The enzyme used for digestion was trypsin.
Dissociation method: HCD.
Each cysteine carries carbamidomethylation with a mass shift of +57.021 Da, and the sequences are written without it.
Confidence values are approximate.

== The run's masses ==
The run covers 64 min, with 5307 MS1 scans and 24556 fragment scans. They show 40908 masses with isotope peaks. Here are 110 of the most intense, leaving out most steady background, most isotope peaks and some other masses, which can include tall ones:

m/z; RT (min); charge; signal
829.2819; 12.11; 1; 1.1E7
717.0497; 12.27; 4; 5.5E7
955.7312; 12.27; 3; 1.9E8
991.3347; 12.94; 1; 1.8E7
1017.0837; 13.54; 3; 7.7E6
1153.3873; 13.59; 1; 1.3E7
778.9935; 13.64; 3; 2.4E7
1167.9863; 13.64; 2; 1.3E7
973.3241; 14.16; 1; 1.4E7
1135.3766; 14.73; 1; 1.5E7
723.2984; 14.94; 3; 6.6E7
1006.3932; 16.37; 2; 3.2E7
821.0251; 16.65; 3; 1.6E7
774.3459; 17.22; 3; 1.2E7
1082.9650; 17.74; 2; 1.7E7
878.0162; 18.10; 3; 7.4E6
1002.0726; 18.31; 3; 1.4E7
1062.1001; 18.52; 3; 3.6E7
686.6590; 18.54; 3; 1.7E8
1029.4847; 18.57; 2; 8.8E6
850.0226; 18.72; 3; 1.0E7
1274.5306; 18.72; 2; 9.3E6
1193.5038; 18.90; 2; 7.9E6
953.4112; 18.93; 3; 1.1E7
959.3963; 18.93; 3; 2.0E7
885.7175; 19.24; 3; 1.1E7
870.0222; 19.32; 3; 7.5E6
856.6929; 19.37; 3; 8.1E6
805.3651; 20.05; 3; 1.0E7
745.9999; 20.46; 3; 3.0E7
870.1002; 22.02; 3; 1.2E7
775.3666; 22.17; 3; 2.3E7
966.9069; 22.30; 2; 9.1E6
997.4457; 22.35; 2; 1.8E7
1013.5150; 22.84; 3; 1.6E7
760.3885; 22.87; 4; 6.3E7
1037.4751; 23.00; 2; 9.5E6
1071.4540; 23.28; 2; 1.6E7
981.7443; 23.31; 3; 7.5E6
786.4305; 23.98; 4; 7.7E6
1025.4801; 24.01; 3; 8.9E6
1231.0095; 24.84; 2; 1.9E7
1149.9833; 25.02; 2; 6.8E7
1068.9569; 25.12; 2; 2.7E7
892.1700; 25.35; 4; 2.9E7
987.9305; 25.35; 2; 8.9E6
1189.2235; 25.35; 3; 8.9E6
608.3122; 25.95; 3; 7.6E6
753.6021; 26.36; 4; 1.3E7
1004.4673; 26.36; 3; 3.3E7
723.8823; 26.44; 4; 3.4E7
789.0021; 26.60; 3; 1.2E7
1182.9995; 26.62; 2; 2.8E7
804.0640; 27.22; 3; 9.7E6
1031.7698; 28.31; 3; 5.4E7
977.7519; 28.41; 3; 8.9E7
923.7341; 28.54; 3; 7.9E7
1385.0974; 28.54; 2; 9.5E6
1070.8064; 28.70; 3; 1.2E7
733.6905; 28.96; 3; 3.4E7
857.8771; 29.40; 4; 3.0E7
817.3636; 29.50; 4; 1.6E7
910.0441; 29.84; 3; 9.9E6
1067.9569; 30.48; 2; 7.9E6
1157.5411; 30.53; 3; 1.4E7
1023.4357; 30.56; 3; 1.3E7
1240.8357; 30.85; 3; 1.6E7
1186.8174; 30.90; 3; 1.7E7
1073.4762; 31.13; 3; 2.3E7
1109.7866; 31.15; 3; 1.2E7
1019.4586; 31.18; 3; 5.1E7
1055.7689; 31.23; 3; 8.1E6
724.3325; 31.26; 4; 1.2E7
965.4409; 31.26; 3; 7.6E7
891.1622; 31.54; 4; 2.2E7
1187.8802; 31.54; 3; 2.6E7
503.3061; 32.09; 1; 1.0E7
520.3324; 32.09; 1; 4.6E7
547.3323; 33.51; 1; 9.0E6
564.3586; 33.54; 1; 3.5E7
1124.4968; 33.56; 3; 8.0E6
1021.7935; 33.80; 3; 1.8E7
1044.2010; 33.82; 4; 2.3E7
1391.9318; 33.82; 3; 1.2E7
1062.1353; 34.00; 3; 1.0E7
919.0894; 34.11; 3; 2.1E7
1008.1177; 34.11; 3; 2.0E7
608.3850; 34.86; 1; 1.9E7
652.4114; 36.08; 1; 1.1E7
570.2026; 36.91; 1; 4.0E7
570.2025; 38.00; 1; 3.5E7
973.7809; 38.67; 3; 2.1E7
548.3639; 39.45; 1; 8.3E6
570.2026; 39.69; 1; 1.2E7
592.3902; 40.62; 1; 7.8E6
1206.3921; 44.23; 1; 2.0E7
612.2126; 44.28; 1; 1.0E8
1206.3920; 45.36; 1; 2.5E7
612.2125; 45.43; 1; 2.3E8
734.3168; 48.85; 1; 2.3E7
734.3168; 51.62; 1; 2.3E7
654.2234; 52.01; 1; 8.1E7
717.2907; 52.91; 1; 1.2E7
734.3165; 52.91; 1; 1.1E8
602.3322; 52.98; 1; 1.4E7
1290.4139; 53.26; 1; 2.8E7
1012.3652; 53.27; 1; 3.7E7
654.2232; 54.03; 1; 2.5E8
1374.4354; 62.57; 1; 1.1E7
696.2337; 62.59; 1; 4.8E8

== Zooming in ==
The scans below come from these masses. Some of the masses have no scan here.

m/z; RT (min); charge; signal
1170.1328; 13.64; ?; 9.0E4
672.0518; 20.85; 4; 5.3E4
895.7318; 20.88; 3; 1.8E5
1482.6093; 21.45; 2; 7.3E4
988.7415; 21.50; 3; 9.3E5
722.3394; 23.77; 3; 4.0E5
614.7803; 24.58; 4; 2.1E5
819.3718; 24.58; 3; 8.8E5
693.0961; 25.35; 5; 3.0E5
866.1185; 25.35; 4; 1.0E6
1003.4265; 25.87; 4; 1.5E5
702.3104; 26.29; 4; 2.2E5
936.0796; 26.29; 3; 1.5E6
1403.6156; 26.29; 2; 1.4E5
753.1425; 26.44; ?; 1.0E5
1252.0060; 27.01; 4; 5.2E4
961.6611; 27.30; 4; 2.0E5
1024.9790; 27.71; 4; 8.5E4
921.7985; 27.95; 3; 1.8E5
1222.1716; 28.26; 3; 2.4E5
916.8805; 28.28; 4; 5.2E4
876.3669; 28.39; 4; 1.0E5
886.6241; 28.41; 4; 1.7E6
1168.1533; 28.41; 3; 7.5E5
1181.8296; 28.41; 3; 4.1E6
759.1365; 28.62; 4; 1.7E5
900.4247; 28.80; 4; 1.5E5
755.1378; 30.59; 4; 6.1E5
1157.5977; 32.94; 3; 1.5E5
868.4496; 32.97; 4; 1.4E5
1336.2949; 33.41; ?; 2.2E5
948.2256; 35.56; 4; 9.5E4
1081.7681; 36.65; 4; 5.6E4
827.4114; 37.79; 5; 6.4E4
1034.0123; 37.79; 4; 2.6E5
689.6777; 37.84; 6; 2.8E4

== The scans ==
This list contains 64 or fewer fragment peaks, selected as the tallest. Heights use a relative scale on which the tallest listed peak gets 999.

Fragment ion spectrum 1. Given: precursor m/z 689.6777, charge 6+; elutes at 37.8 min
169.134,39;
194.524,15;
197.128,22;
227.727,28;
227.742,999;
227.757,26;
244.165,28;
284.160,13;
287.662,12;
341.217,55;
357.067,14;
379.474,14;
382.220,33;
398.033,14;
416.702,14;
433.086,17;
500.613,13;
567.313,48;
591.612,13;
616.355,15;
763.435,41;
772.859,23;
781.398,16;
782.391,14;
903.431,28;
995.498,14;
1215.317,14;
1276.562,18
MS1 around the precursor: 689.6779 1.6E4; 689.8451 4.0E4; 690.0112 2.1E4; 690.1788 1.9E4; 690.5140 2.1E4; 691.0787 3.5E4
Marked peaks: 244.165: y2; 284.160: y5^2+; 341.217: y3; 382.220: y7^2+; 567.313: y5; 763.435: y7; 781.398: y23^3+; 903.431: b9
Top hit: APSHQGPVEPDPMLSFTPVTLQSRPEPSSGDGAPVPEPPK, tentative

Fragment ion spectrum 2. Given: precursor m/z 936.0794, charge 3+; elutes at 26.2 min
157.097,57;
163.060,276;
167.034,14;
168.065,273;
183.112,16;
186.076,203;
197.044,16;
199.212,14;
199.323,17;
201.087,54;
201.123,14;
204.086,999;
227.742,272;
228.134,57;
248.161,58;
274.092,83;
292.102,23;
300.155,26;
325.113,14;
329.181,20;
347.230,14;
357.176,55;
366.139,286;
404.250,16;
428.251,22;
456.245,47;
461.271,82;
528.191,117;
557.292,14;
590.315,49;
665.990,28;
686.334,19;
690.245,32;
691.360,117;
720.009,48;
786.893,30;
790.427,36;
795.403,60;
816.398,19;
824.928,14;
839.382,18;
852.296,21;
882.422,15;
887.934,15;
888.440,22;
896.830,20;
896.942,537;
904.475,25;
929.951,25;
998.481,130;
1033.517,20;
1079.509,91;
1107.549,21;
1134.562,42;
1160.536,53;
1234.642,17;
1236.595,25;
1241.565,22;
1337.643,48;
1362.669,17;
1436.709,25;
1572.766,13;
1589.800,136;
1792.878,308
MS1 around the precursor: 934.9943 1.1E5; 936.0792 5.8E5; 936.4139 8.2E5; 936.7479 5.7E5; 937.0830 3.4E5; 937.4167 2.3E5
Marked peaks: 157.097: b2; 168.065: oxonium HexNAc-2H2O; 183.112: int VT-H2O; 186.076: oxonium HexNAc-H2O; 201.087: int AE; 201.123: int VT; 204.086: oxonium HexNAc; 228.134: b3; 248.161: y2; 300.155: int VAE; 329.181: a4; 347.230: y3; 357.176: b4; 366.139: oxonium HexHexNAc; 404.250: y4; 428.251: a5; 456.245: b5; 461.271: y5; 528.191: oxonium Hex2HexNAc; 557.292: b6; 590.315: y6; 665.990: Y2^3+; 686.334: b7; 691.360: y7; 720.009: Y3^3+; 790.427: y8; 795.403: Y0^2+; 882.422: b9-NH3; 896.942: Y1^2+; 904.475: y9; 998.481: Y2^2+; 1033.517: y10; 1079.509: Y3^2+; 1134.562: y11; 1160.536: Y4^2+; 1241.565: Y5^2+; 1362.669: y13; 1589.800: Y0; 1792.878: Y1
Top hit: GVAEVTENVTEGGVTK, glycosylated (about 1216 Da of glycan, composition uncertain), fairly confident

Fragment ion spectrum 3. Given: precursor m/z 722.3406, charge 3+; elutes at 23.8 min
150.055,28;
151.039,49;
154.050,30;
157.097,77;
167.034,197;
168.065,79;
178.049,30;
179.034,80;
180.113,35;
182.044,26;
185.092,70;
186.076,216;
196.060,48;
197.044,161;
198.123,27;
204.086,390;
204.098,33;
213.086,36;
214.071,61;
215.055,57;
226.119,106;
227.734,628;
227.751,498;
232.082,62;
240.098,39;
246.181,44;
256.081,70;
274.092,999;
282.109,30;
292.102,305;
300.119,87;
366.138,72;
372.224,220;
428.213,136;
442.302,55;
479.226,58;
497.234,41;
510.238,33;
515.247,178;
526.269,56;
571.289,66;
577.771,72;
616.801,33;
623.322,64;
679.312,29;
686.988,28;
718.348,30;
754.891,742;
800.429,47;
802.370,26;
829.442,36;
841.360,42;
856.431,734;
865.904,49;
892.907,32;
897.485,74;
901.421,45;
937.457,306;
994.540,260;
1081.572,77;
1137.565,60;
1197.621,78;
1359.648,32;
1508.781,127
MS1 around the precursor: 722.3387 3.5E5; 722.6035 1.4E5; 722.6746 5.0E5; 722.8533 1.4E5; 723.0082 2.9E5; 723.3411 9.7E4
Marked peaks: 157.097: a2; 168.065: oxonium HexNAc-2H2O; 185.092: b2; 186.076: oxonium HexNAc-H2O; 198.123: int PQ-CO; 204.086: oxonium HexNAc; 213.086: int PD; 226.119: int PQ; 274.092: oxonium NeuAc-H2O; 282.109: b3-H2O; 292.102: oxonium NeuAc; 300.119: b3; 366.138: oxonium HexHexNAc; 372.224: y3; 428.213: b4; 497.234: b5-H2O; 510.238: int PPPSM; 515.247: b5; 526.269: int PPSML; 571.289: Y1^3+; 623.322: int PPPSML; 754.891: Y0^2+; 800.429: y7; 856.431: Y1^2+; 897.485: y8; 994.540: y9; 1081.572: y10; 1137.565: b11; 1508.781: Y0
Top hit: SPDKSPPPSMLPQK + O-linked sugar of composition HexNAc1Hex1NeuAc1 (+656.228 Da) (site open), fairly confident

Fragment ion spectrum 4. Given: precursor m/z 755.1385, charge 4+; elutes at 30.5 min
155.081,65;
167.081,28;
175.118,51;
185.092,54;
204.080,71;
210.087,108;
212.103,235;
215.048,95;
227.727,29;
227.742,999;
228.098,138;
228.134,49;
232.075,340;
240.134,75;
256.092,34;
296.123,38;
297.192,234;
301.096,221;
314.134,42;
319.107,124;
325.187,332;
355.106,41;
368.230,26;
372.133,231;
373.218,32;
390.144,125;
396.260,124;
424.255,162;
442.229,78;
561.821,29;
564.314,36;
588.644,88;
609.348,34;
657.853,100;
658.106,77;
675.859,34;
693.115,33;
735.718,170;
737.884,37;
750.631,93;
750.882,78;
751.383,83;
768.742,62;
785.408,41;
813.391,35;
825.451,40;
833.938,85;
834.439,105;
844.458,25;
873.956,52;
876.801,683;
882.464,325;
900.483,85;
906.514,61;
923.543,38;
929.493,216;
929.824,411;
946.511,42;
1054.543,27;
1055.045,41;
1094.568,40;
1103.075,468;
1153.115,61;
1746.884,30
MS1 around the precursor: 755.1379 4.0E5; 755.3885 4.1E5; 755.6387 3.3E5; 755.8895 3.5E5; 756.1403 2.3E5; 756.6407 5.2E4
Marked peaks: 155.081: int PG; 167.081: int PS-H2O; 175.118: y1; 185.092: int PS; 204.080: a2; 212.103: int PGG; 228.134: int GGL; 232.075: b2; 296.123: int PSE-H2O; 301.096: b3-H2O; 314.134: int PSE; 319.107: b3; 325.187: int PGGL; 372.133: b4-H2O; 373.218: y3; 390.144: b4; 424.255: int KPPT; 442.229: int PSEK; 561.821: y10^2+; 588.644: y16^3+; 609.348: y5-NH3; 735.718: y20^3+; 750.631: prec-H2O^4+; 750.882: prec-NH3^4+; 768.742: y21^3+; 785.408: y14^2+; 813.391: b9; 825.451: y23^3+; 833.938: y15^2+; 834.439: y15^2+ iso1; 844.458: y24^3+; 873.956: y16-NH3^2+; 876.801: y25^3+; 882.464: y16^2+; 900.483: y26^3+; 906.514: y8-NH3; 923.543: y8; 929.493: y27^3+; 929.824: y27^3+ iso1; 946.511: y17^2+; 1054.543: y19^2+; 1055.045: y19^2+ iso1; 1094.568: y20-NH3^2+; 1103.075: y20^2+; 1746.884: y16-NH3
Top hit: ACSAPGGLVPSEKPPTMSQAQPSIPRPTR, confident

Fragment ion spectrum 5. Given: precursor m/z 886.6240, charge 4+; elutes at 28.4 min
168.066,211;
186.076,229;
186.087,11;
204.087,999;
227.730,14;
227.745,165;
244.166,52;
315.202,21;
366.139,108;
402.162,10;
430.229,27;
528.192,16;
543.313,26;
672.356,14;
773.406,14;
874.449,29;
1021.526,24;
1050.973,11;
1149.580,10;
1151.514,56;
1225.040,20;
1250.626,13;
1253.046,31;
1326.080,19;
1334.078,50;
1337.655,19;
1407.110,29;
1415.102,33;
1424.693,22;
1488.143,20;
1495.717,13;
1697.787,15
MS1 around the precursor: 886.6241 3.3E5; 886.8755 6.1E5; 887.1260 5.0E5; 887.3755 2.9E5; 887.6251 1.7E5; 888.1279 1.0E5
Marked peaks: 168.066: oxonium HexNAc-2H2O; 186.076: oxonium HexNAc-H2O; 204.087: oxonium HexNAc; 244.166: y2; 315.202: y3; 366.139: oxonium HexHexNAc; 402.162: b4; 430.229: y4; 528.192: oxonium Hex2HexNAc; 543.313: y5; 672.356: y6; 773.406: y7; 874.449: y8; 1021.526: y9; 1149.580: y10; 1151.514: Y1^2+; 1250.626: y11; 1253.046: Y2^2+; 1326.080: Y2+Fuc^2+; 1334.078: Y3^2+; 1337.655: y12; 1415.102: Y4^2+; 1424.693: y13; 1495.717: y14; 1697.787: y16
Top hit: GTNESDASSTQFTTEIDAPK, glycosylated (about 1445 Da of glycan, composition uncertain), fairly confident

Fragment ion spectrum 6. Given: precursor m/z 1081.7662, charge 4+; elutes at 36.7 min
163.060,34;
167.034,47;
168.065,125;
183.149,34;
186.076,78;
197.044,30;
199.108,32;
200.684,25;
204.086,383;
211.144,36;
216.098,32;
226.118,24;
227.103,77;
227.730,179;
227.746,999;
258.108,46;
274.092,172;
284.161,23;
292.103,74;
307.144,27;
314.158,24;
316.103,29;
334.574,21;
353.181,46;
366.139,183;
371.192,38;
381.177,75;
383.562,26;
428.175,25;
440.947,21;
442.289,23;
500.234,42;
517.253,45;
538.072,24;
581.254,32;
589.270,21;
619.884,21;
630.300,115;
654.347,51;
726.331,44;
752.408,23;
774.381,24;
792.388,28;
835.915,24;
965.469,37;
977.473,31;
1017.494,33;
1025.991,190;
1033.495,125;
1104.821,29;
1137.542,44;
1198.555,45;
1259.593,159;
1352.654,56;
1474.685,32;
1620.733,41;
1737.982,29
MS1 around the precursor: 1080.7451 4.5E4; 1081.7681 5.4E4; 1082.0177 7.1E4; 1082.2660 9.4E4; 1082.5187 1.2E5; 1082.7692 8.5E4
Marked peaks: 284.161: int PVS; 307.144: y2; 353.181: b3-H2O; 371.192: b3; 381.177: y6-NH3^2+; 428.175: int PDSQ; 500.234: b4; 517.253: y9^2+; 581.254: int PEPQE; 630.300: y11^2+; 654.347: int PLVSQE; 726.331: b6; 835.915: y15^2+; 977.473: y18^2+; 1025.991: y19^2+; 1033.495: y9; 1259.593: y11; 1352.654: y25^2+; 1474.685: y13; 1620.733: b14
Top hit: EIQEPEPQEPDSQLPLVSQEPGPEPVSQPEPGTQETLCK, fairly confident

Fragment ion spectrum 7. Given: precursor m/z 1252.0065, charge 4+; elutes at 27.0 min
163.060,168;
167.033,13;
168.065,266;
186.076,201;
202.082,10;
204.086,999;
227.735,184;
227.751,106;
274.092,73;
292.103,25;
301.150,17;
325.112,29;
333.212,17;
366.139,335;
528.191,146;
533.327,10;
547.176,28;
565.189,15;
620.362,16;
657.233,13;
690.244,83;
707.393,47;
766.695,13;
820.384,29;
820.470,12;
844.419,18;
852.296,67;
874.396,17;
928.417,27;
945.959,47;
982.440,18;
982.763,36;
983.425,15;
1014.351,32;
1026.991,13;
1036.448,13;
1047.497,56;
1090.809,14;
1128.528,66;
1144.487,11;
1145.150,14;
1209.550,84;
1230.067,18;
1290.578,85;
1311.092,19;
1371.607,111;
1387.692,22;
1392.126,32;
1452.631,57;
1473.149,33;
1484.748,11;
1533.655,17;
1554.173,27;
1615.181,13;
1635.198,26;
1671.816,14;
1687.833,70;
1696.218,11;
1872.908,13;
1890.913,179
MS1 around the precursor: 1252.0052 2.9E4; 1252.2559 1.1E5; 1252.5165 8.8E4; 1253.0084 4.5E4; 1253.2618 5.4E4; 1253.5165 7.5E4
Marked peaks: 168.065: oxonium HexNAc-2H2O; 186.076: oxonium HexNAc-H2O; 202.082: b2; 204.086: oxonium HexNAc; 274.092: oxonium NeuAc-H2O; 292.103: oxonium NeuAc; 301.150: b3; 333.212: y3; 366.139: oxonium HexHexNAc; 528.191: oxonium Hex2HexNAc; 533.327: y5; 620.362: y6; 657.233: oxonium HexHexNAcNeuAc; 707.393: y7; 820.470: y8; 844.419: Y1^2+; 945.959: Y2^2+; 1026.991: Y3^2+; 1036.448: b10-NH3; 1484.748: Y0; 1687.833: Y1; 1890.913: Y2
Top hit: SNVSYNISSTVSVK with an N-glycan of about 3518 Da, composition not settled, taking the precursor as the M+2 isotope peak, fairly confident

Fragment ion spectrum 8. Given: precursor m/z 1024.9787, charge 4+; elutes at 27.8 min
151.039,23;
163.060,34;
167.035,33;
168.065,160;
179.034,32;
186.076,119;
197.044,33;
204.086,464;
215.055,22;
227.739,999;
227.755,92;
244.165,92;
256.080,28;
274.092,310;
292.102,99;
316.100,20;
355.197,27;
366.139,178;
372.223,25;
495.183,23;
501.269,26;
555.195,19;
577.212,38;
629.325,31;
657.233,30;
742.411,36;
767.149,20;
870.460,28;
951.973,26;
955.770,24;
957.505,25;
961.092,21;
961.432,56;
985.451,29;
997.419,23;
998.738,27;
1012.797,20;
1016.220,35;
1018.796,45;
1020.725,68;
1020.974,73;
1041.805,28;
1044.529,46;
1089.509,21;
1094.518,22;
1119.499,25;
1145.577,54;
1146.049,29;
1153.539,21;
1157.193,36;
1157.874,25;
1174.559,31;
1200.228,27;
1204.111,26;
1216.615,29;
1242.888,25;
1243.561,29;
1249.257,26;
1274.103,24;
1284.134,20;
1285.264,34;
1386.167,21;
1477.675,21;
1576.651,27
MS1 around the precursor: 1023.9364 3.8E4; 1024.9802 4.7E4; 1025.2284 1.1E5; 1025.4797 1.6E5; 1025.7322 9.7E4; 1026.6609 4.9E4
Marked peaks: 244.165: y2; 355.197: y3-NH3; 372.223: y3; 501.269: y4; 577.212: b6; 629.325: y5; 742.411: y6; 870.460: y7; 957.505: y8; 961.092: b29^3+; 961.432: b29^3+ iso1; 1020.725: prec-NH3^4+; 1020.974: prec-NH3^4+ iso1; 1044.529: y9; 1094.518: y31^3+; 1145.577: y10; 1216.615: y11; 1285.264: b38^3+
Top hit: GDTSSEPAAGPVLHSDTSSHPTVAYSSNQATSSQLQEQPK, fairly confident

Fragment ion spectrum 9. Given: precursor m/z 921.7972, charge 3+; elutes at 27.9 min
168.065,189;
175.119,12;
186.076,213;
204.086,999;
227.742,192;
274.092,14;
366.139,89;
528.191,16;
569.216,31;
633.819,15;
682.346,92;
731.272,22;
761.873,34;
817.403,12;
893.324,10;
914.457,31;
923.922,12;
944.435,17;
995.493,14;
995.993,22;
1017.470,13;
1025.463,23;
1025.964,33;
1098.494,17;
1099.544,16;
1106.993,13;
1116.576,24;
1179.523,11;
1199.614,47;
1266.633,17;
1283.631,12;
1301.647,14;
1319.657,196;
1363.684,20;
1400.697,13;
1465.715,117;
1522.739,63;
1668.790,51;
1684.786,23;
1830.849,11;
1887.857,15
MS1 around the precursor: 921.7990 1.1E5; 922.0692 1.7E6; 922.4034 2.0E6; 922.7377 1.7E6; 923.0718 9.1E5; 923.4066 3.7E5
Marked peaks: 633.819: y14^2+; 682.346: y15^2+; 817.403: y9; 914.457: y10; 995.493: y22^2+; 995.993: y22^2+ iso1; 1266.633: y14; 1363.684: y15; 1400.697: b15
Top hit: TTVNTTGVPGNVSATPPPSAPPPSGSGTSK, tentative

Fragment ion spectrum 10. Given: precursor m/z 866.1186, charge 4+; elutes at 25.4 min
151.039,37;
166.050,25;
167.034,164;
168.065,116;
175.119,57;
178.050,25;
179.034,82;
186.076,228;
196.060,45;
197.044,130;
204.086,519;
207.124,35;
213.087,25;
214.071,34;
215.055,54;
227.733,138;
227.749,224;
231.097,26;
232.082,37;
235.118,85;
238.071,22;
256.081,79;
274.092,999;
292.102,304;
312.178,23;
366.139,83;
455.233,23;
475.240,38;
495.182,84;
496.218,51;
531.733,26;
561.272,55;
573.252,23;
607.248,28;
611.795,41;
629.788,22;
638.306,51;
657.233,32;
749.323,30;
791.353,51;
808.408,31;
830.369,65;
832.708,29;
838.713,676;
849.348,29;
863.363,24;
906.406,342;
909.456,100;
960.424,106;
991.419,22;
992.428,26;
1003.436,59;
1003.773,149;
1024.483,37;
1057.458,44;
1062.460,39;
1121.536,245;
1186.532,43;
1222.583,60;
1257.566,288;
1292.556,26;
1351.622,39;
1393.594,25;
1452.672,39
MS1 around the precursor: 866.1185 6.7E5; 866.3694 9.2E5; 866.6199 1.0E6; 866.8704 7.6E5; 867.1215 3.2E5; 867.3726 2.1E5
Marked peaks: 168.065: oxonium HexNAc-2H2O; 175.119: y1; 186.076: oxonium HexNAc-H2O; 204.086: oxonium HexNAc; 207.124: int PH-CO; 213.087: int PD; 231.097: int TE; 235.118: int PH; 274.092: oxonium NeuAc-H2O; 292.102: oxonium NeuAc; 312.178: y2; 366.139: oxonium HexHexNAc; 455.233: y7^2+; 475.240: y3; 496.218: b9^2+; 531.733: b10^2+; 561.272: y9^2+; 573.252: b11-H2O^2+; 607.248: int PHQED; 611.795: y10^2+; 638.306: y4; 657.233: oxonium HexHexNAcNeuAc; 749.323: b7; 791.353: y20^3+; 808.408: y6; 838.713: Y0^3+; 863.363: b8; 906.406: Y1^3+; 909.456: y7; 991.419: b9; 992.428: b9 iso1; 1024.483: y8; 1062.460: b10; 1121.536: y9; 1186.532: y20^2+; 1222.583: y10; 1257.566: Y0^2+; 1292.556: b12; 1351.622: y11; 1393.594: b13; 1452.672: y12
Top hit: AAPHQEDNQATETPDTGLYYHR with O-linked sugar of composition HexNAc1Hex1NeuAc2 (+947.323 Da); the site is not settled, fairly confident

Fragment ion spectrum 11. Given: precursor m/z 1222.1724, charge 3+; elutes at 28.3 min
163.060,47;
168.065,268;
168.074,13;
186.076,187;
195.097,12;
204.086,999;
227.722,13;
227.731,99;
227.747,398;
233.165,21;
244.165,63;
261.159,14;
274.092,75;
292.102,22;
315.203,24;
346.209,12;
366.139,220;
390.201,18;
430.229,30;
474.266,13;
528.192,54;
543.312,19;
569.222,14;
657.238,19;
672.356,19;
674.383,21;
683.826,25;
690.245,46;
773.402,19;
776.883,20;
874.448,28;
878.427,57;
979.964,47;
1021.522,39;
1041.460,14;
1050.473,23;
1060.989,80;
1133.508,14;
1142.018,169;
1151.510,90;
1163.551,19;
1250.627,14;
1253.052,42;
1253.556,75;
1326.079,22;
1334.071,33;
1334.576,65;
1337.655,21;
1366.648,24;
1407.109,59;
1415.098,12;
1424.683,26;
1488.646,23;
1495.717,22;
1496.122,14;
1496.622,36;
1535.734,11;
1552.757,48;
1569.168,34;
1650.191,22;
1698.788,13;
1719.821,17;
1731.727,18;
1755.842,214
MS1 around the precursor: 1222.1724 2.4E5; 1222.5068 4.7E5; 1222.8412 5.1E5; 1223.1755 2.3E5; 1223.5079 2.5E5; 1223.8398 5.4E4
Marked peaks: 168.065: oxonium HexNAc-2H2O; 186.076: oxonium HexNAc-H2O; 204.086: oxonium HexNAc; 244.165: y2; 315.203: y3; 366.139: oxonium HexHexNAc; 430.229: y4; 528.192: oxonium Hex2HexNAc; 543.312: y5; 657.238: b7-H2O; 672.356: y6; 773.402: y7; 874.448: y8; 1021.522: y9; 1151.510: Y1^2+; 1250.627: y11; 1253.052: Y2^2+; 1253.556: Y2^2+ iso1; 1326.079: Y2+Fuc^2+; 1334.071: Y3^2+; 1334.576: Y3^2+ iso1; 1337.655: y12; 1415.098: Y4^2+; 1424.683: y13; 1495.717: y14; 1496.122: Y5^2+; 1496.622: Y5^2+ iso1
Top hit: GTNESDASSTQFTTEIDAPK carrying about 1566 Da of N-glycan of unsettled composition, fairly confident

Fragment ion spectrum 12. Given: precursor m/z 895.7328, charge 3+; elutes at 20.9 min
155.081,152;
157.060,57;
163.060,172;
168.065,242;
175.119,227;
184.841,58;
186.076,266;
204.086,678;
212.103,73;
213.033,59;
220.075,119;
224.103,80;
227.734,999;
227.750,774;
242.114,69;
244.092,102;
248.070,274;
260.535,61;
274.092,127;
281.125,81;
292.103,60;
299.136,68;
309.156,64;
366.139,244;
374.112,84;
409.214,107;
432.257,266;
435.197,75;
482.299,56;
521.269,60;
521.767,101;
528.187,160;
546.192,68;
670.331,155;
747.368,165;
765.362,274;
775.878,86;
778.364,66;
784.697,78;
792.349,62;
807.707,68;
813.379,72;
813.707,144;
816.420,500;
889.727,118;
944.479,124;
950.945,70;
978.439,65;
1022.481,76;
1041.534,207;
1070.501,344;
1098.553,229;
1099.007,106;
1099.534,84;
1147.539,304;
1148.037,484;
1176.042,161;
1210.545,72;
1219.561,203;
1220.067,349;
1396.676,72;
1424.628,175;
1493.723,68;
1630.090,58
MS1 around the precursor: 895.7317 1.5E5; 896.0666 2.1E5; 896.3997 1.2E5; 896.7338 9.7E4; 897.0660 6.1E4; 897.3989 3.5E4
Marked peaks: 175.119: y1; 212.103: int GPG; 220.075: a2; 224.103: int SGP-H2O; 242.114: int SGP; 248.070: b2; 299.136: int SGPG; 309.156: int GPGP; 374.112: b4-H2O; 432.257: y3; 521.269: y10^2+; 528.187: b6-H2O; 546.192: b6; 670.331: y14^2+; 747.368: y16^2+; 775.878: y17^2+; 813.379: y28^3+; 813.707: y28^3+ iso1; 816.420: y7; 889.727: prec-H2O^3+; 944.479: y9; 1041.534: y10; 1070.501: y24^2+; 1098.553: y11; 1099.007: y25^2+; 1147.539: y26^2+; 1148.037: y26^2+ iso1; 1176.042: y27^2+; 1210.545: y28-H2O^2+; 1219.561: y28^2+; 1220.067: y28^2+ iso1; 1396.676: y15; 1493.723: y16
Top hit: SCSGPGPGSSSSSGPGPGSGPGAPTADKER, confident

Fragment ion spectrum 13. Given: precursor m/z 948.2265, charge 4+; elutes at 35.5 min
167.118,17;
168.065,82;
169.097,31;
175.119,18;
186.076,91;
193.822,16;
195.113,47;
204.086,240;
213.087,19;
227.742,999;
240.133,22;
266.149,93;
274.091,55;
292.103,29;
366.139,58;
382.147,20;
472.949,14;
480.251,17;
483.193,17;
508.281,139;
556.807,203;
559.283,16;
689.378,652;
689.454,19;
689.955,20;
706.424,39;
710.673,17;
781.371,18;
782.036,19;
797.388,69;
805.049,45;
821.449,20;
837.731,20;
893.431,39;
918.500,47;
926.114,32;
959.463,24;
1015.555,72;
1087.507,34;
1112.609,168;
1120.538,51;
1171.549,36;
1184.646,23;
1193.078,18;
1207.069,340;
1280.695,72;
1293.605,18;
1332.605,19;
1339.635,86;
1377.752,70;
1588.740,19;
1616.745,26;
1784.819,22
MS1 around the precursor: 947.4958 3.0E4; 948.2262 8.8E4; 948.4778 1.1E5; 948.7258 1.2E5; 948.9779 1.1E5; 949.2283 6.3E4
Marked peaks: 167.118: int PP-CO; 169.097: int PA; 175.119: y1; 195.113: int PP; 213.087: int PD; 240.133: int PAA; 266.149: int PAP; 382.147: b7-H2O; 480.251: y4; 483.193: b8-H2O; 508.281: y9^2+; 556.807: y10^2+; 689.378: y13^2+; 706.424: y6; 781.371: b25^3+; 797.388: b11; 805.049: b26^3+; 821.449: y7; 893.431: b29^3+; 918.500: y8; 1015.555: y9; 1087.507: b23^2+; 1112.609: y10; 1120.538: b14; 1171.549: b25^2+; 1207.069: b26^2+; 1280.695: y12; 1332.605: b16; 1339.635: b29^2+; 1377.752: y13
Top hit: GGGGGGGTKPAPPEPDYRPPAPCPAAPPAPPPDILAAYR, fairly confident

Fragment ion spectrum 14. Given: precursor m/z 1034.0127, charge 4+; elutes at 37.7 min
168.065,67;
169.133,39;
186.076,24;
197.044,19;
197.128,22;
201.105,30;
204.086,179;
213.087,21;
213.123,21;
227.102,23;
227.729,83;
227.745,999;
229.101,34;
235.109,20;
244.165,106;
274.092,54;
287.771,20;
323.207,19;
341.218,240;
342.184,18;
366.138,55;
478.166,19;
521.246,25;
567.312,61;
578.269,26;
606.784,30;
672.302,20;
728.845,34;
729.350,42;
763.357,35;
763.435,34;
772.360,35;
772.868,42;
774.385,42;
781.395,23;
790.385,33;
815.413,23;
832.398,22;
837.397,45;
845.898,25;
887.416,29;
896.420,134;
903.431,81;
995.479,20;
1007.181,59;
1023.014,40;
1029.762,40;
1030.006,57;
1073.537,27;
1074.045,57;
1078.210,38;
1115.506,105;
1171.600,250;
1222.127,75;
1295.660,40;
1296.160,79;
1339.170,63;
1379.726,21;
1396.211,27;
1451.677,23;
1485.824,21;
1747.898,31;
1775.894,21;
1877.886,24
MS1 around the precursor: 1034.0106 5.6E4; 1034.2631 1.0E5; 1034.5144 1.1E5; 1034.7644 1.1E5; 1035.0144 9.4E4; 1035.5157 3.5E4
Marked peaks: 169.133: int PV-CO; 197.128: int PV; 201.105: int PM-CO; 213.087: int PD; 227.102: int EP; 229.101: int PM; 235.109: int SF; 244.165: y2; 323.207: y3-H2O; 341.218: y3; 342.184: int PML; 521.246: b5; 567.312: y5; 578.269: b6; 606.784: b12^2+; 672.302: b13^2+; 728.845: b14^2+; 729.350: b14^2+ iso1; 763.357: b15-H2O^2+; 763.435: y7; 772.360: b15^2+; 772.868: b15^2+ iso1; 774.385: b8; 781.395: y23^3+; 845.898: b16^2+; 887.416: b17-H2O^2+; 896.420: b17^2+; 903.431: b9; 1023.014: y20^2+; 1029.762: prec-NH3^4+; 1030.006: prec-NH3^4+ iso1; 1073.537: y21^2+; 1074.045: y21^2+ iso1; 1115.506: b11; 1171.600: y23^2+; 1222.127: y24^2+; 1295.660: y25^2+; 1296.160: y25^2+ iso1; 1339.170: y26^2+
Top hit: APSHQGPVEPDPMLSFTPVTLQSRPEPSSGDGAPVPEPPK, fairly confident

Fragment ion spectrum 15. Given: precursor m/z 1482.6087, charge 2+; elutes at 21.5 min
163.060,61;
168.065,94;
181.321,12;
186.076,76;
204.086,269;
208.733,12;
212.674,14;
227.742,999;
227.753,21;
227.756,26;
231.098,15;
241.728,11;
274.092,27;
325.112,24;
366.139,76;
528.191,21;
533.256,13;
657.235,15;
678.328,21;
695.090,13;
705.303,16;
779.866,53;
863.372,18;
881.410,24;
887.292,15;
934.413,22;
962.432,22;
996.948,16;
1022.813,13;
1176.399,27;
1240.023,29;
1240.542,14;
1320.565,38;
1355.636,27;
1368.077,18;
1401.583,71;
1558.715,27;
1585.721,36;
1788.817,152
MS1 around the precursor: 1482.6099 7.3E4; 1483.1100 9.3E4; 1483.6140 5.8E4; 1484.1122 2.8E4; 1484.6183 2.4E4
Marked peaks: 168.065: oxonium HexNAc-2H2O; 186.076: oxonium HexNAc-H2O; 204.086: oxonium HexNAc; 231.098: b2; 366.139: oxonium HexHexNAc; 528.191: oxonium Hex2HexNAc; 533.256: y4; 678.328: y13^2+; 705.303: y6; 863.372: y8; 934.413: y9; 1355.636: y13; 1585.721: Y0; 1788.817: Y1
Top hit: TEPPLN(HexNAc2Hex6)ASAGDQEEK, fairly confident

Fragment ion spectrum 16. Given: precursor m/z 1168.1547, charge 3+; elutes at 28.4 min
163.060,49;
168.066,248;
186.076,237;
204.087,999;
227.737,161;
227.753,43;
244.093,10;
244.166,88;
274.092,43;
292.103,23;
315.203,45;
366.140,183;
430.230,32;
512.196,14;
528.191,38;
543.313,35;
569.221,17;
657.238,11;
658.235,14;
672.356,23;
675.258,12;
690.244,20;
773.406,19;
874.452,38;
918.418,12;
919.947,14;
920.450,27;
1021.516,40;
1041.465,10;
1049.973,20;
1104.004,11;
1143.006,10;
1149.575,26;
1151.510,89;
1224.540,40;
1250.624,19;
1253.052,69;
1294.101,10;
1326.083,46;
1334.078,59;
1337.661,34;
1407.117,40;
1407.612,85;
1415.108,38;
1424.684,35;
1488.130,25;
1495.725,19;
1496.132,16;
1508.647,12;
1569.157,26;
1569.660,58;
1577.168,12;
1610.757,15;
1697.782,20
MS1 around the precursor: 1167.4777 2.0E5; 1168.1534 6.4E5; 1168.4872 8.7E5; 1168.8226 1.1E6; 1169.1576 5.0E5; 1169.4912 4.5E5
Marked peaks: 168.066: oxonium HexNAc-2H2O; 186.076: oxonium HexNAc-H2O; 204.087: oxonium HexNAc; 244.093: int NE; 244.166: y2; 315.203: y3; 366.140: oxonium HexHexNAc; 430.230: y4; 512.196: oxonium HexHexNAcFuc; 528.191: oxonium Hex2HexNAc; 543.313: y5; 658.235: b7-NH3; 672.356: y6; 675.258: b7; 773.406: y7; 874.452: y8; 1021.516: y9; 1049.973: Y0^2+; 1149.575: y10; 1151.510: Y1^2+; 1224.540: Y1+Fuc^2+; 1250.624: y11; 1253.052: Y2^2+; 1326.083: Y2+Fuc^2+; 1334.078: Y3^2+; 1337.661: y12; 1415.108: Y4^2+; 1424.684: y13; 1495.725: y14; 1496.132: Y5^2+; 1610.757: y15; 1697.782: y16
Top hit: GTNESDASSTQFTTEIDAPK with an N-glycan of about 1404 Da, composition not settled, fairly confident

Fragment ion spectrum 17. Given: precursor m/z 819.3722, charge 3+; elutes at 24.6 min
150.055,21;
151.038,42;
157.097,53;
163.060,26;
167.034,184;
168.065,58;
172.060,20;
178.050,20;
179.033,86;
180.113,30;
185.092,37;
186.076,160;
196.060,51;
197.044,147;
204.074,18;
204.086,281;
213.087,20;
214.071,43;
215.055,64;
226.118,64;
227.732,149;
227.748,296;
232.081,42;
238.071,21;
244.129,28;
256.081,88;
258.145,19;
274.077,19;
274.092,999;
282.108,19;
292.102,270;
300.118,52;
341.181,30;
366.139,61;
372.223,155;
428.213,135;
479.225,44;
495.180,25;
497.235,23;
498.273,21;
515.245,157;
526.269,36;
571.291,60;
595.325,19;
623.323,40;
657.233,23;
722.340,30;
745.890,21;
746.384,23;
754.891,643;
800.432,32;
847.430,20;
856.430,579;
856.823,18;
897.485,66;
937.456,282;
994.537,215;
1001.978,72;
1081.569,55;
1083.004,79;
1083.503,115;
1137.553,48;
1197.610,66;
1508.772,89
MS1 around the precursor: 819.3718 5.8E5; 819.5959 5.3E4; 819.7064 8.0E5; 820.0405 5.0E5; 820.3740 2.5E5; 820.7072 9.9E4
Marked peaks: 157.097: a2; 168.065: oxonium HexNAc-2H2O; 185.092: b2; 186.076: oxonium HexNAc-H2O; 204.086: oxonium HexNAc; 213.087: int PD; 226.118: int PQ; 244.129: int DK; 258.145: y2-NH3; 274.092: oxonium NeuAc-H2O; 282.108: b3-H2O; 292.102: oxonium NeuAc; 300.118: b3; 341.181: int PDK; 366.139: oxonium HexHexNAc; 372.223: y3; 428.213: b4; 497.235: b5-H2O; 515.245: b5; 526.269: int PPSML; 571.291: Y1^3+; 623.323: int PPPSML; 657.233: oxonium HexHexNAcNeuAc; 754.891: Y0^2+; 800.432: y7; 856.430: Y1^2+; 897.485: y8; 994.537: y9; 1081.569: y10; 1137.553: b11; 1508.772: Y0
Top hit: SPDKSPPPSMLPQK with O-linked sugar of composition HexNAc1Hex1NeuAc2 (+947.323 Da); the site is not settled, fairly confident

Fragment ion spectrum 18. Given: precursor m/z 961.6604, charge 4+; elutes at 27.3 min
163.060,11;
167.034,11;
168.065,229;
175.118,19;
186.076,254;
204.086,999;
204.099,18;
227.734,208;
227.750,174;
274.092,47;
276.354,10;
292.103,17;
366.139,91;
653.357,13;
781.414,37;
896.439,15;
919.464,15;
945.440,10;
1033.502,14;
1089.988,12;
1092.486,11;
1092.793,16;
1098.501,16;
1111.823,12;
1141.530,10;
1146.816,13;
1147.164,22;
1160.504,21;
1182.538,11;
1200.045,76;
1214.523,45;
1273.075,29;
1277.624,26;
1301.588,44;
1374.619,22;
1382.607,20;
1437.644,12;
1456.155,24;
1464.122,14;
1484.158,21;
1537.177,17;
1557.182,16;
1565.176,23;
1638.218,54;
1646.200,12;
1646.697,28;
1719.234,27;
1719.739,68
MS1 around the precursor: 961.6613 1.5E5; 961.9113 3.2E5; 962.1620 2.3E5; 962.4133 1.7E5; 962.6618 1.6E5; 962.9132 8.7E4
Marked peaks: 168.065: oxonium HexNAc-2H2O; 175.118: y1; 186.076: oxonium HexNAc-H2O; 204.086: oxonium HexNAc; 366.139: oxonium HexHexNAc; 653.357: y5; 781.414: y6; 896.439: y7; 1033.502: y8; 1098.501: Y0^2+; 1200.045: Y1^2+; 1273.075: Y1+Fuc^2+; 1277.624: y10; 1301.588: Y2^2+; 1374.619: Y2+Fuc^2+; 1382.607: Y3^2+; 1437.644: y11
Top hit: SQTNLTNCPFHDQPHLMR, glycosylated (about 1648 Da of glycan, composition uncertain), fairly confident

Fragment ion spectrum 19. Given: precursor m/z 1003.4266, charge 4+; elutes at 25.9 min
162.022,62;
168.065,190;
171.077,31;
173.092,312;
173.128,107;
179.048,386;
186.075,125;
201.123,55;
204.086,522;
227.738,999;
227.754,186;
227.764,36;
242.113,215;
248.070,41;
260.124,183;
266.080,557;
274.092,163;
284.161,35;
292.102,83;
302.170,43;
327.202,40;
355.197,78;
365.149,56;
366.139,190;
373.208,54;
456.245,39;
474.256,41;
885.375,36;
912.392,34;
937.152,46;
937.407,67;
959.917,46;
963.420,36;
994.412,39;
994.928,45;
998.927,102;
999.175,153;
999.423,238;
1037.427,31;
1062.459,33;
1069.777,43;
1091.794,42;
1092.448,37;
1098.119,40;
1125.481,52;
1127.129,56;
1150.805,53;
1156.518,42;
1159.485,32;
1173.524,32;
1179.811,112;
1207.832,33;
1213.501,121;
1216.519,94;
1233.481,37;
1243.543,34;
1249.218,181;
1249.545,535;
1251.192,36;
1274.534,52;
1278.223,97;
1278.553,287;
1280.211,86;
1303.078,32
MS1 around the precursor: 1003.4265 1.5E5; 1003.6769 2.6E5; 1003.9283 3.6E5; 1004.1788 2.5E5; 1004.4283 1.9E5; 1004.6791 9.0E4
Marked peaks: 173.092: b2; 179.048: y1; 242.113: b3-H2O; 248.070: y2-H2O; 260.124: b3; 266.080: y2; 284.161: int SLT-H2O; 302.170: int SLT; 355.197: b4-H2O; 365.149: y3; 373.208: b4; 456.245: b5-H2O; 474.256: b5; 998.927: prec-H2O^4+; 999.175: prec-NH3^4+; 999.423: prec-NH3^4+ iso1; 1092.448: y9; 1098.119: y30^3+; 1127.129: y31^3+; 1150.805: y32^3+; 1156.518: b23-H2O^2+; 1179.811: y33^3+; 1213.501: y34^3+; 1233.481: y22^2+; 1249.218: b36^3+; 1249.545: b36^3+ iso1; 1251.192: y35^3+; 1278.223: b37^3+; 1278.553: b37^3+ iso1; 1280.211: y36^3+
Top hit: TASLTSASSVDGSRPQPCTHSDSSEGMGQVNHTM(ox)EVSC, leaning or TASLTSASSVDGSRPQPCTHSDSSEGM(ox)GQVNHTMEVSC, doubtful
Positional isomers that this scan does not fully resolve.

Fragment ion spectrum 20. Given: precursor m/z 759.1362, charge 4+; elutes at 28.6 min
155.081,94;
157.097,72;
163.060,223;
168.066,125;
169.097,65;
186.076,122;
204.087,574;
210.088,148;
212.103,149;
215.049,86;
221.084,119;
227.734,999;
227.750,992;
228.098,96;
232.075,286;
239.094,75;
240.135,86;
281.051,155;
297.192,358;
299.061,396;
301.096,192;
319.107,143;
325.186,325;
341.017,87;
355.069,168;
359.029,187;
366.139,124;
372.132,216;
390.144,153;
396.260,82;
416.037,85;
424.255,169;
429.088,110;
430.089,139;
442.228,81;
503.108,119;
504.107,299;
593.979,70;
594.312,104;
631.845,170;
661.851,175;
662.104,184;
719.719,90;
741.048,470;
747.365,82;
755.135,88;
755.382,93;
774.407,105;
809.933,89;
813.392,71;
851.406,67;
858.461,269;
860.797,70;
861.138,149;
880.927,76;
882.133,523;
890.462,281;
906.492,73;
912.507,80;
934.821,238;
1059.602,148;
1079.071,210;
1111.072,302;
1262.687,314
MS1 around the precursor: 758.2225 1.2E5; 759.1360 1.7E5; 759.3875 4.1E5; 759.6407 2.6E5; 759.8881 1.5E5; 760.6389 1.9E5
Compared with scan 4, the neutral mass is about 15.99 Da heavier. The peaks in common include that scan's b2, b3, b4 and b9. Shifted by that mass, divided by the ion's charge: that scan's y16^2+ to 890.462, y16^3+ to 593.979, y20^2+ to 1111.072, y20^3+ to 741.048, y25^3+ to 882.133.
Marked peaks: 212.103: int PGG; 232.075: b2; 301.096: b3-H2O; 319.107: b3; 325.186: int PGGL; 372.132: b4-H2O; 390.144: b4; 424.255: int KPPT; 442.228: int PSEK; 593.979: y16^3+; 594.312: y16^3+ iso1; 741.048: y20^3+; 813.392: b9; 858.461: y16-CH4SO^2+; 882.133: y25^3+; 890.462: y16^2+; 934.821: y27^3+; 1079.071: y20-CH4SO^2+; 1111.072: y20^2+
Top hit: ACSAPGGLVPSEKPPTM(ox)SQAQPSIPRPTR, tentative

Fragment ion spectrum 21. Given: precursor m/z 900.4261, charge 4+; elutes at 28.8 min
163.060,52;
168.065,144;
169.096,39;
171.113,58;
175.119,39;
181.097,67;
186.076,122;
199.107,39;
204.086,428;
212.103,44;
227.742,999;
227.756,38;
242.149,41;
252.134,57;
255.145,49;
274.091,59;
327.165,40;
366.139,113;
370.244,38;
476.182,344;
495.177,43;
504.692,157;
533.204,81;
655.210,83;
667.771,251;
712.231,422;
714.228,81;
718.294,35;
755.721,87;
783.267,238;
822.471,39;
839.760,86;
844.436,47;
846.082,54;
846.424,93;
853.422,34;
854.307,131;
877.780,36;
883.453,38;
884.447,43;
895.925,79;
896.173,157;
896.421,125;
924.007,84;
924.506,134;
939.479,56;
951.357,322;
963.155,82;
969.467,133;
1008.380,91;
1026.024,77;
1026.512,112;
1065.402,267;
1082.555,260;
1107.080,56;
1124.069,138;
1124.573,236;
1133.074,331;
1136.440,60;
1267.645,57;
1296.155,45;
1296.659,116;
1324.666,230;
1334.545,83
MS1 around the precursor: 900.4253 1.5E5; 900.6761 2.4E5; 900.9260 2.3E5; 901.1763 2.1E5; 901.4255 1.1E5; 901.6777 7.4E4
Marked peaks: 169.096: int PA; 171.113: int LG; 175.119: y1; 181.097: int TP-H2O; 199.107: int TP; 212.103: int GGP; 242.149: int LQ; 327.165: int PTAG; 370.244: b3; 476.182: y8^2+; 495.177: y3; 504.692: y9^2+; 533.204: y10^2+; 655.210: y4; 667.771: y13^2+; 712.231: y5; 718.294: y14^2+; 755.721: b22^3+; 783.267: y6; 854.307: y7; 883.453: b27^3+; 895.925: prec-H2O^4+; 896.173: prec-NH3^4+; 896.421: prec-NH3^4+ iso1; 939.479: b29^3+; 951.357: y8; 963.155: b30^3+; 969.467: b19^2+; 1008.380: y9; 1065.402: y10; 1082.555: b21^2+; 1124.069: b22-H2O^2+; 1124.573: b22-NH3^2+; 1133.074: b22^2+; 1136.440: y11; 1267.645: b25^2+; 1296.155: b26^2+; 1296.659: b26^2+ iso1; 1324.666: b27^2+; 1334.545: y13
Top hit: KLQLGTSQEGQGQTASHGELLTPTAGGPAAGCCCR, fairly confident

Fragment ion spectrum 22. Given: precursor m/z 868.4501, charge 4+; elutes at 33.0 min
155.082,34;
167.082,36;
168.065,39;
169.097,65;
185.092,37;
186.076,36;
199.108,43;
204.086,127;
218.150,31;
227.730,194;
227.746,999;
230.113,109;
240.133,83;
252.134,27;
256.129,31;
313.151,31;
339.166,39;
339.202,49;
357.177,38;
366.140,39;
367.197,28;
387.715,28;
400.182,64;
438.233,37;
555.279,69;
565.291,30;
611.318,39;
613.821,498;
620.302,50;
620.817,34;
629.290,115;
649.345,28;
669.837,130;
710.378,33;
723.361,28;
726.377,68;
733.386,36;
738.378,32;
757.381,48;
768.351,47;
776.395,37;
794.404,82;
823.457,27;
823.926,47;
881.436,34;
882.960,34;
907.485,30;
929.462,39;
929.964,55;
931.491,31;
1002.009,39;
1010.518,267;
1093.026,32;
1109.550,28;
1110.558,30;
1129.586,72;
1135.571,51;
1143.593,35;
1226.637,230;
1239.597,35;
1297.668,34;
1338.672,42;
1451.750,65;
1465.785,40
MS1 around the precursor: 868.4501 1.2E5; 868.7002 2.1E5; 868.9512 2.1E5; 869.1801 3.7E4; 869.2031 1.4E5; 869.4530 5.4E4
Marked peaks: 218.150: y2; 230.113: b2; 240.133: int PAA; 256.129: int PSA; 313.151: int QPS; 339.202: int QPL; 357.177: int PSAT; 367.197: int PTPA; 400.182: int QPSS; 438.233: int PTPAA; 555.279: int PSATPT; 565.291: y10^2+; 611.318: int PLQSGQ; 613.821: y11^2+; 629.290: b6; 649.345: y12^2+; 733.386: y14^2+; 823.926: y16-NH3^2+; 882.960: y17^2+; 931.491: y8; 1002.009: y20-NH3^2+; 1010.518: y20^2+; 1129.586: y10; 1226.637: y11; 1239.597: b12; 1297.668: y12; 1338.672: b13; 1451.750: b14
Top hit: TQPSSQPLQSGQVLPSATPTPAAPPTSQQELQAK, fairly confident

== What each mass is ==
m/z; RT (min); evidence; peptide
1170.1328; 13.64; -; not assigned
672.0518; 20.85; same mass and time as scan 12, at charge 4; SCSGPGPGSSSSSGPGPGSGPGAPTADKER
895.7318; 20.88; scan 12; SCSGPGPGSSSSSGPGPGSGPGAPTADKER
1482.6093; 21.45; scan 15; TEPPLN(HexNAc2Hex6)ASAGDQEEK
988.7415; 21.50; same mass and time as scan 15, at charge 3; TEPPLN(HexNAc2Hex6)ASAGDQEEK
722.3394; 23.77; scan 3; SPDKSPPPSMLPQK with O-linked sugar of composition HexNAc1Hex1NeuAc1 (+656.228 Da) (unlocalised)
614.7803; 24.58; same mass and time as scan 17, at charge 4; SPDKSPPPSMLPQK with O-linked sugar of composition HexNAc1Hex1NeuAc2 (+947.323 Da) (unlocalised)
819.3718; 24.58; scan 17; SPDKSPPPSMLPQK and O-linked sugar of composition HexNAc1Hex1NeuAc2 (+947.323 Da), position not fixed by the fragments
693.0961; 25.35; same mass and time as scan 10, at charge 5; AAPHQEDNQATETPDTGLYYHR + O-linked sugar of composition HexNAc1Hex1NeuAc2 (+947.323 Da) (site open)
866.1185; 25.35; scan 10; AAPHQEDNQATETPDTGLYYHR and O-linked sugar of composition HexNAc1Hex1NeuAc2 (+947.323 Da), position not fixed by the fragments
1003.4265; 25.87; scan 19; TASLTSASSVDGSRPQPCTHSDSSEGMGQVNHTM(ox)EVSC (site uncertain)
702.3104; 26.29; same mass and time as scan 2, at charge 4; GVAEVTENVTEGGVTK, glycosylated (about 1216 Da of glycan, composition uncertain)
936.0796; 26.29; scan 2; GVAEVTENVTEGGVTK carrying about 1216 Da of N-glycan of unsettled composition
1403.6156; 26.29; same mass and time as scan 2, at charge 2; GVAEVTENVTEGGVTK with an N-glycan of about 1216 Da, composition not settled
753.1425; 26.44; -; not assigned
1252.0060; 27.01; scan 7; SNVSYNISSTVSVK, glycosylated (about 3518 Da of glycan, composition uncertain), taking the precursor as the M+2 isotope peak
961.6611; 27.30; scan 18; SQTNLTNCPFHDQPHLMR with an N-glycan of about 1648 Da, composition not settled
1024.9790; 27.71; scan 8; GDTSSEPAAGPVLHSDTSSHPTVAYSSNQATSSQLQEQPK
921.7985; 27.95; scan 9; TTVNTTGVPGNVSATPPPSAPPPSGSGTSK (uncertain)
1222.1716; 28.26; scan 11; GTNESDASSTQFTTEIDAPK plus an N-glycan near 1566 Da; its composition is open
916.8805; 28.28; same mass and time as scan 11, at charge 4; GTNESDASSTQFTTEIDAPK plus an N-glycan near 1566 Da; its composition is open
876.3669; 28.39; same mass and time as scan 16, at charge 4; GTNESDASSTQFTTEIDAPK with an N-glycan of about 1404 Da, composition not settled
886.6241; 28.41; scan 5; GTNESDASSTQFTTEIDAPK with an N-glycan of about 1445 Da, composition not settled
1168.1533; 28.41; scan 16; GTNESDASSTQFTTEIDAPK with an N-glycan of about 1404 Da, composition not settled
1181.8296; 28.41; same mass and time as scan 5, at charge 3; GTNESDASSTQFTTEIDAPK, glycosylated (about 1445 Da of glycan, composition uncertain)
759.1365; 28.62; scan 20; ACSAPGGLVPSEKPPTM(ox)SQAQPSIPRPTR (uncertain)
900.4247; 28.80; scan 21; KLQLGTSQEGQGQTASHGELLTPTAGGPAAGCCCR
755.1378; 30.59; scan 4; ACSAPGGLVPSEKPPTMSQAQPSIPRPTR
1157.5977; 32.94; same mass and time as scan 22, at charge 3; TQPSSQPLQSGQVLPSATPTPAAPPTSQQELQAK
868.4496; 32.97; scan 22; TQPSSQPLQSGQVLPSATPTPAAPPTSQQELQAK
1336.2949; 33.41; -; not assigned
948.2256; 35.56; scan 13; GGGGGGGTKPAPPEPDYRPPAPCPAAPPAPPPDILAAYR
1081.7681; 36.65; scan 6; EIQEPEPQEPDSQLPLVSQEPGPEPVSQPEPGTQETLCK
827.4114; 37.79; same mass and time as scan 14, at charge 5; APSHQGPVEPDPMLSFTPVTLQSRPEPSSGDGAPVPEPPK
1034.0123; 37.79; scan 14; APSHQGPVEPDPMLSFTPVTLQSRPEPSSGDGAPVPEPPK
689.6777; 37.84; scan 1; APSHQGPVEPDPMLSFTPVTLQSRPEPSSGDGAPVPEPPK (uncertain)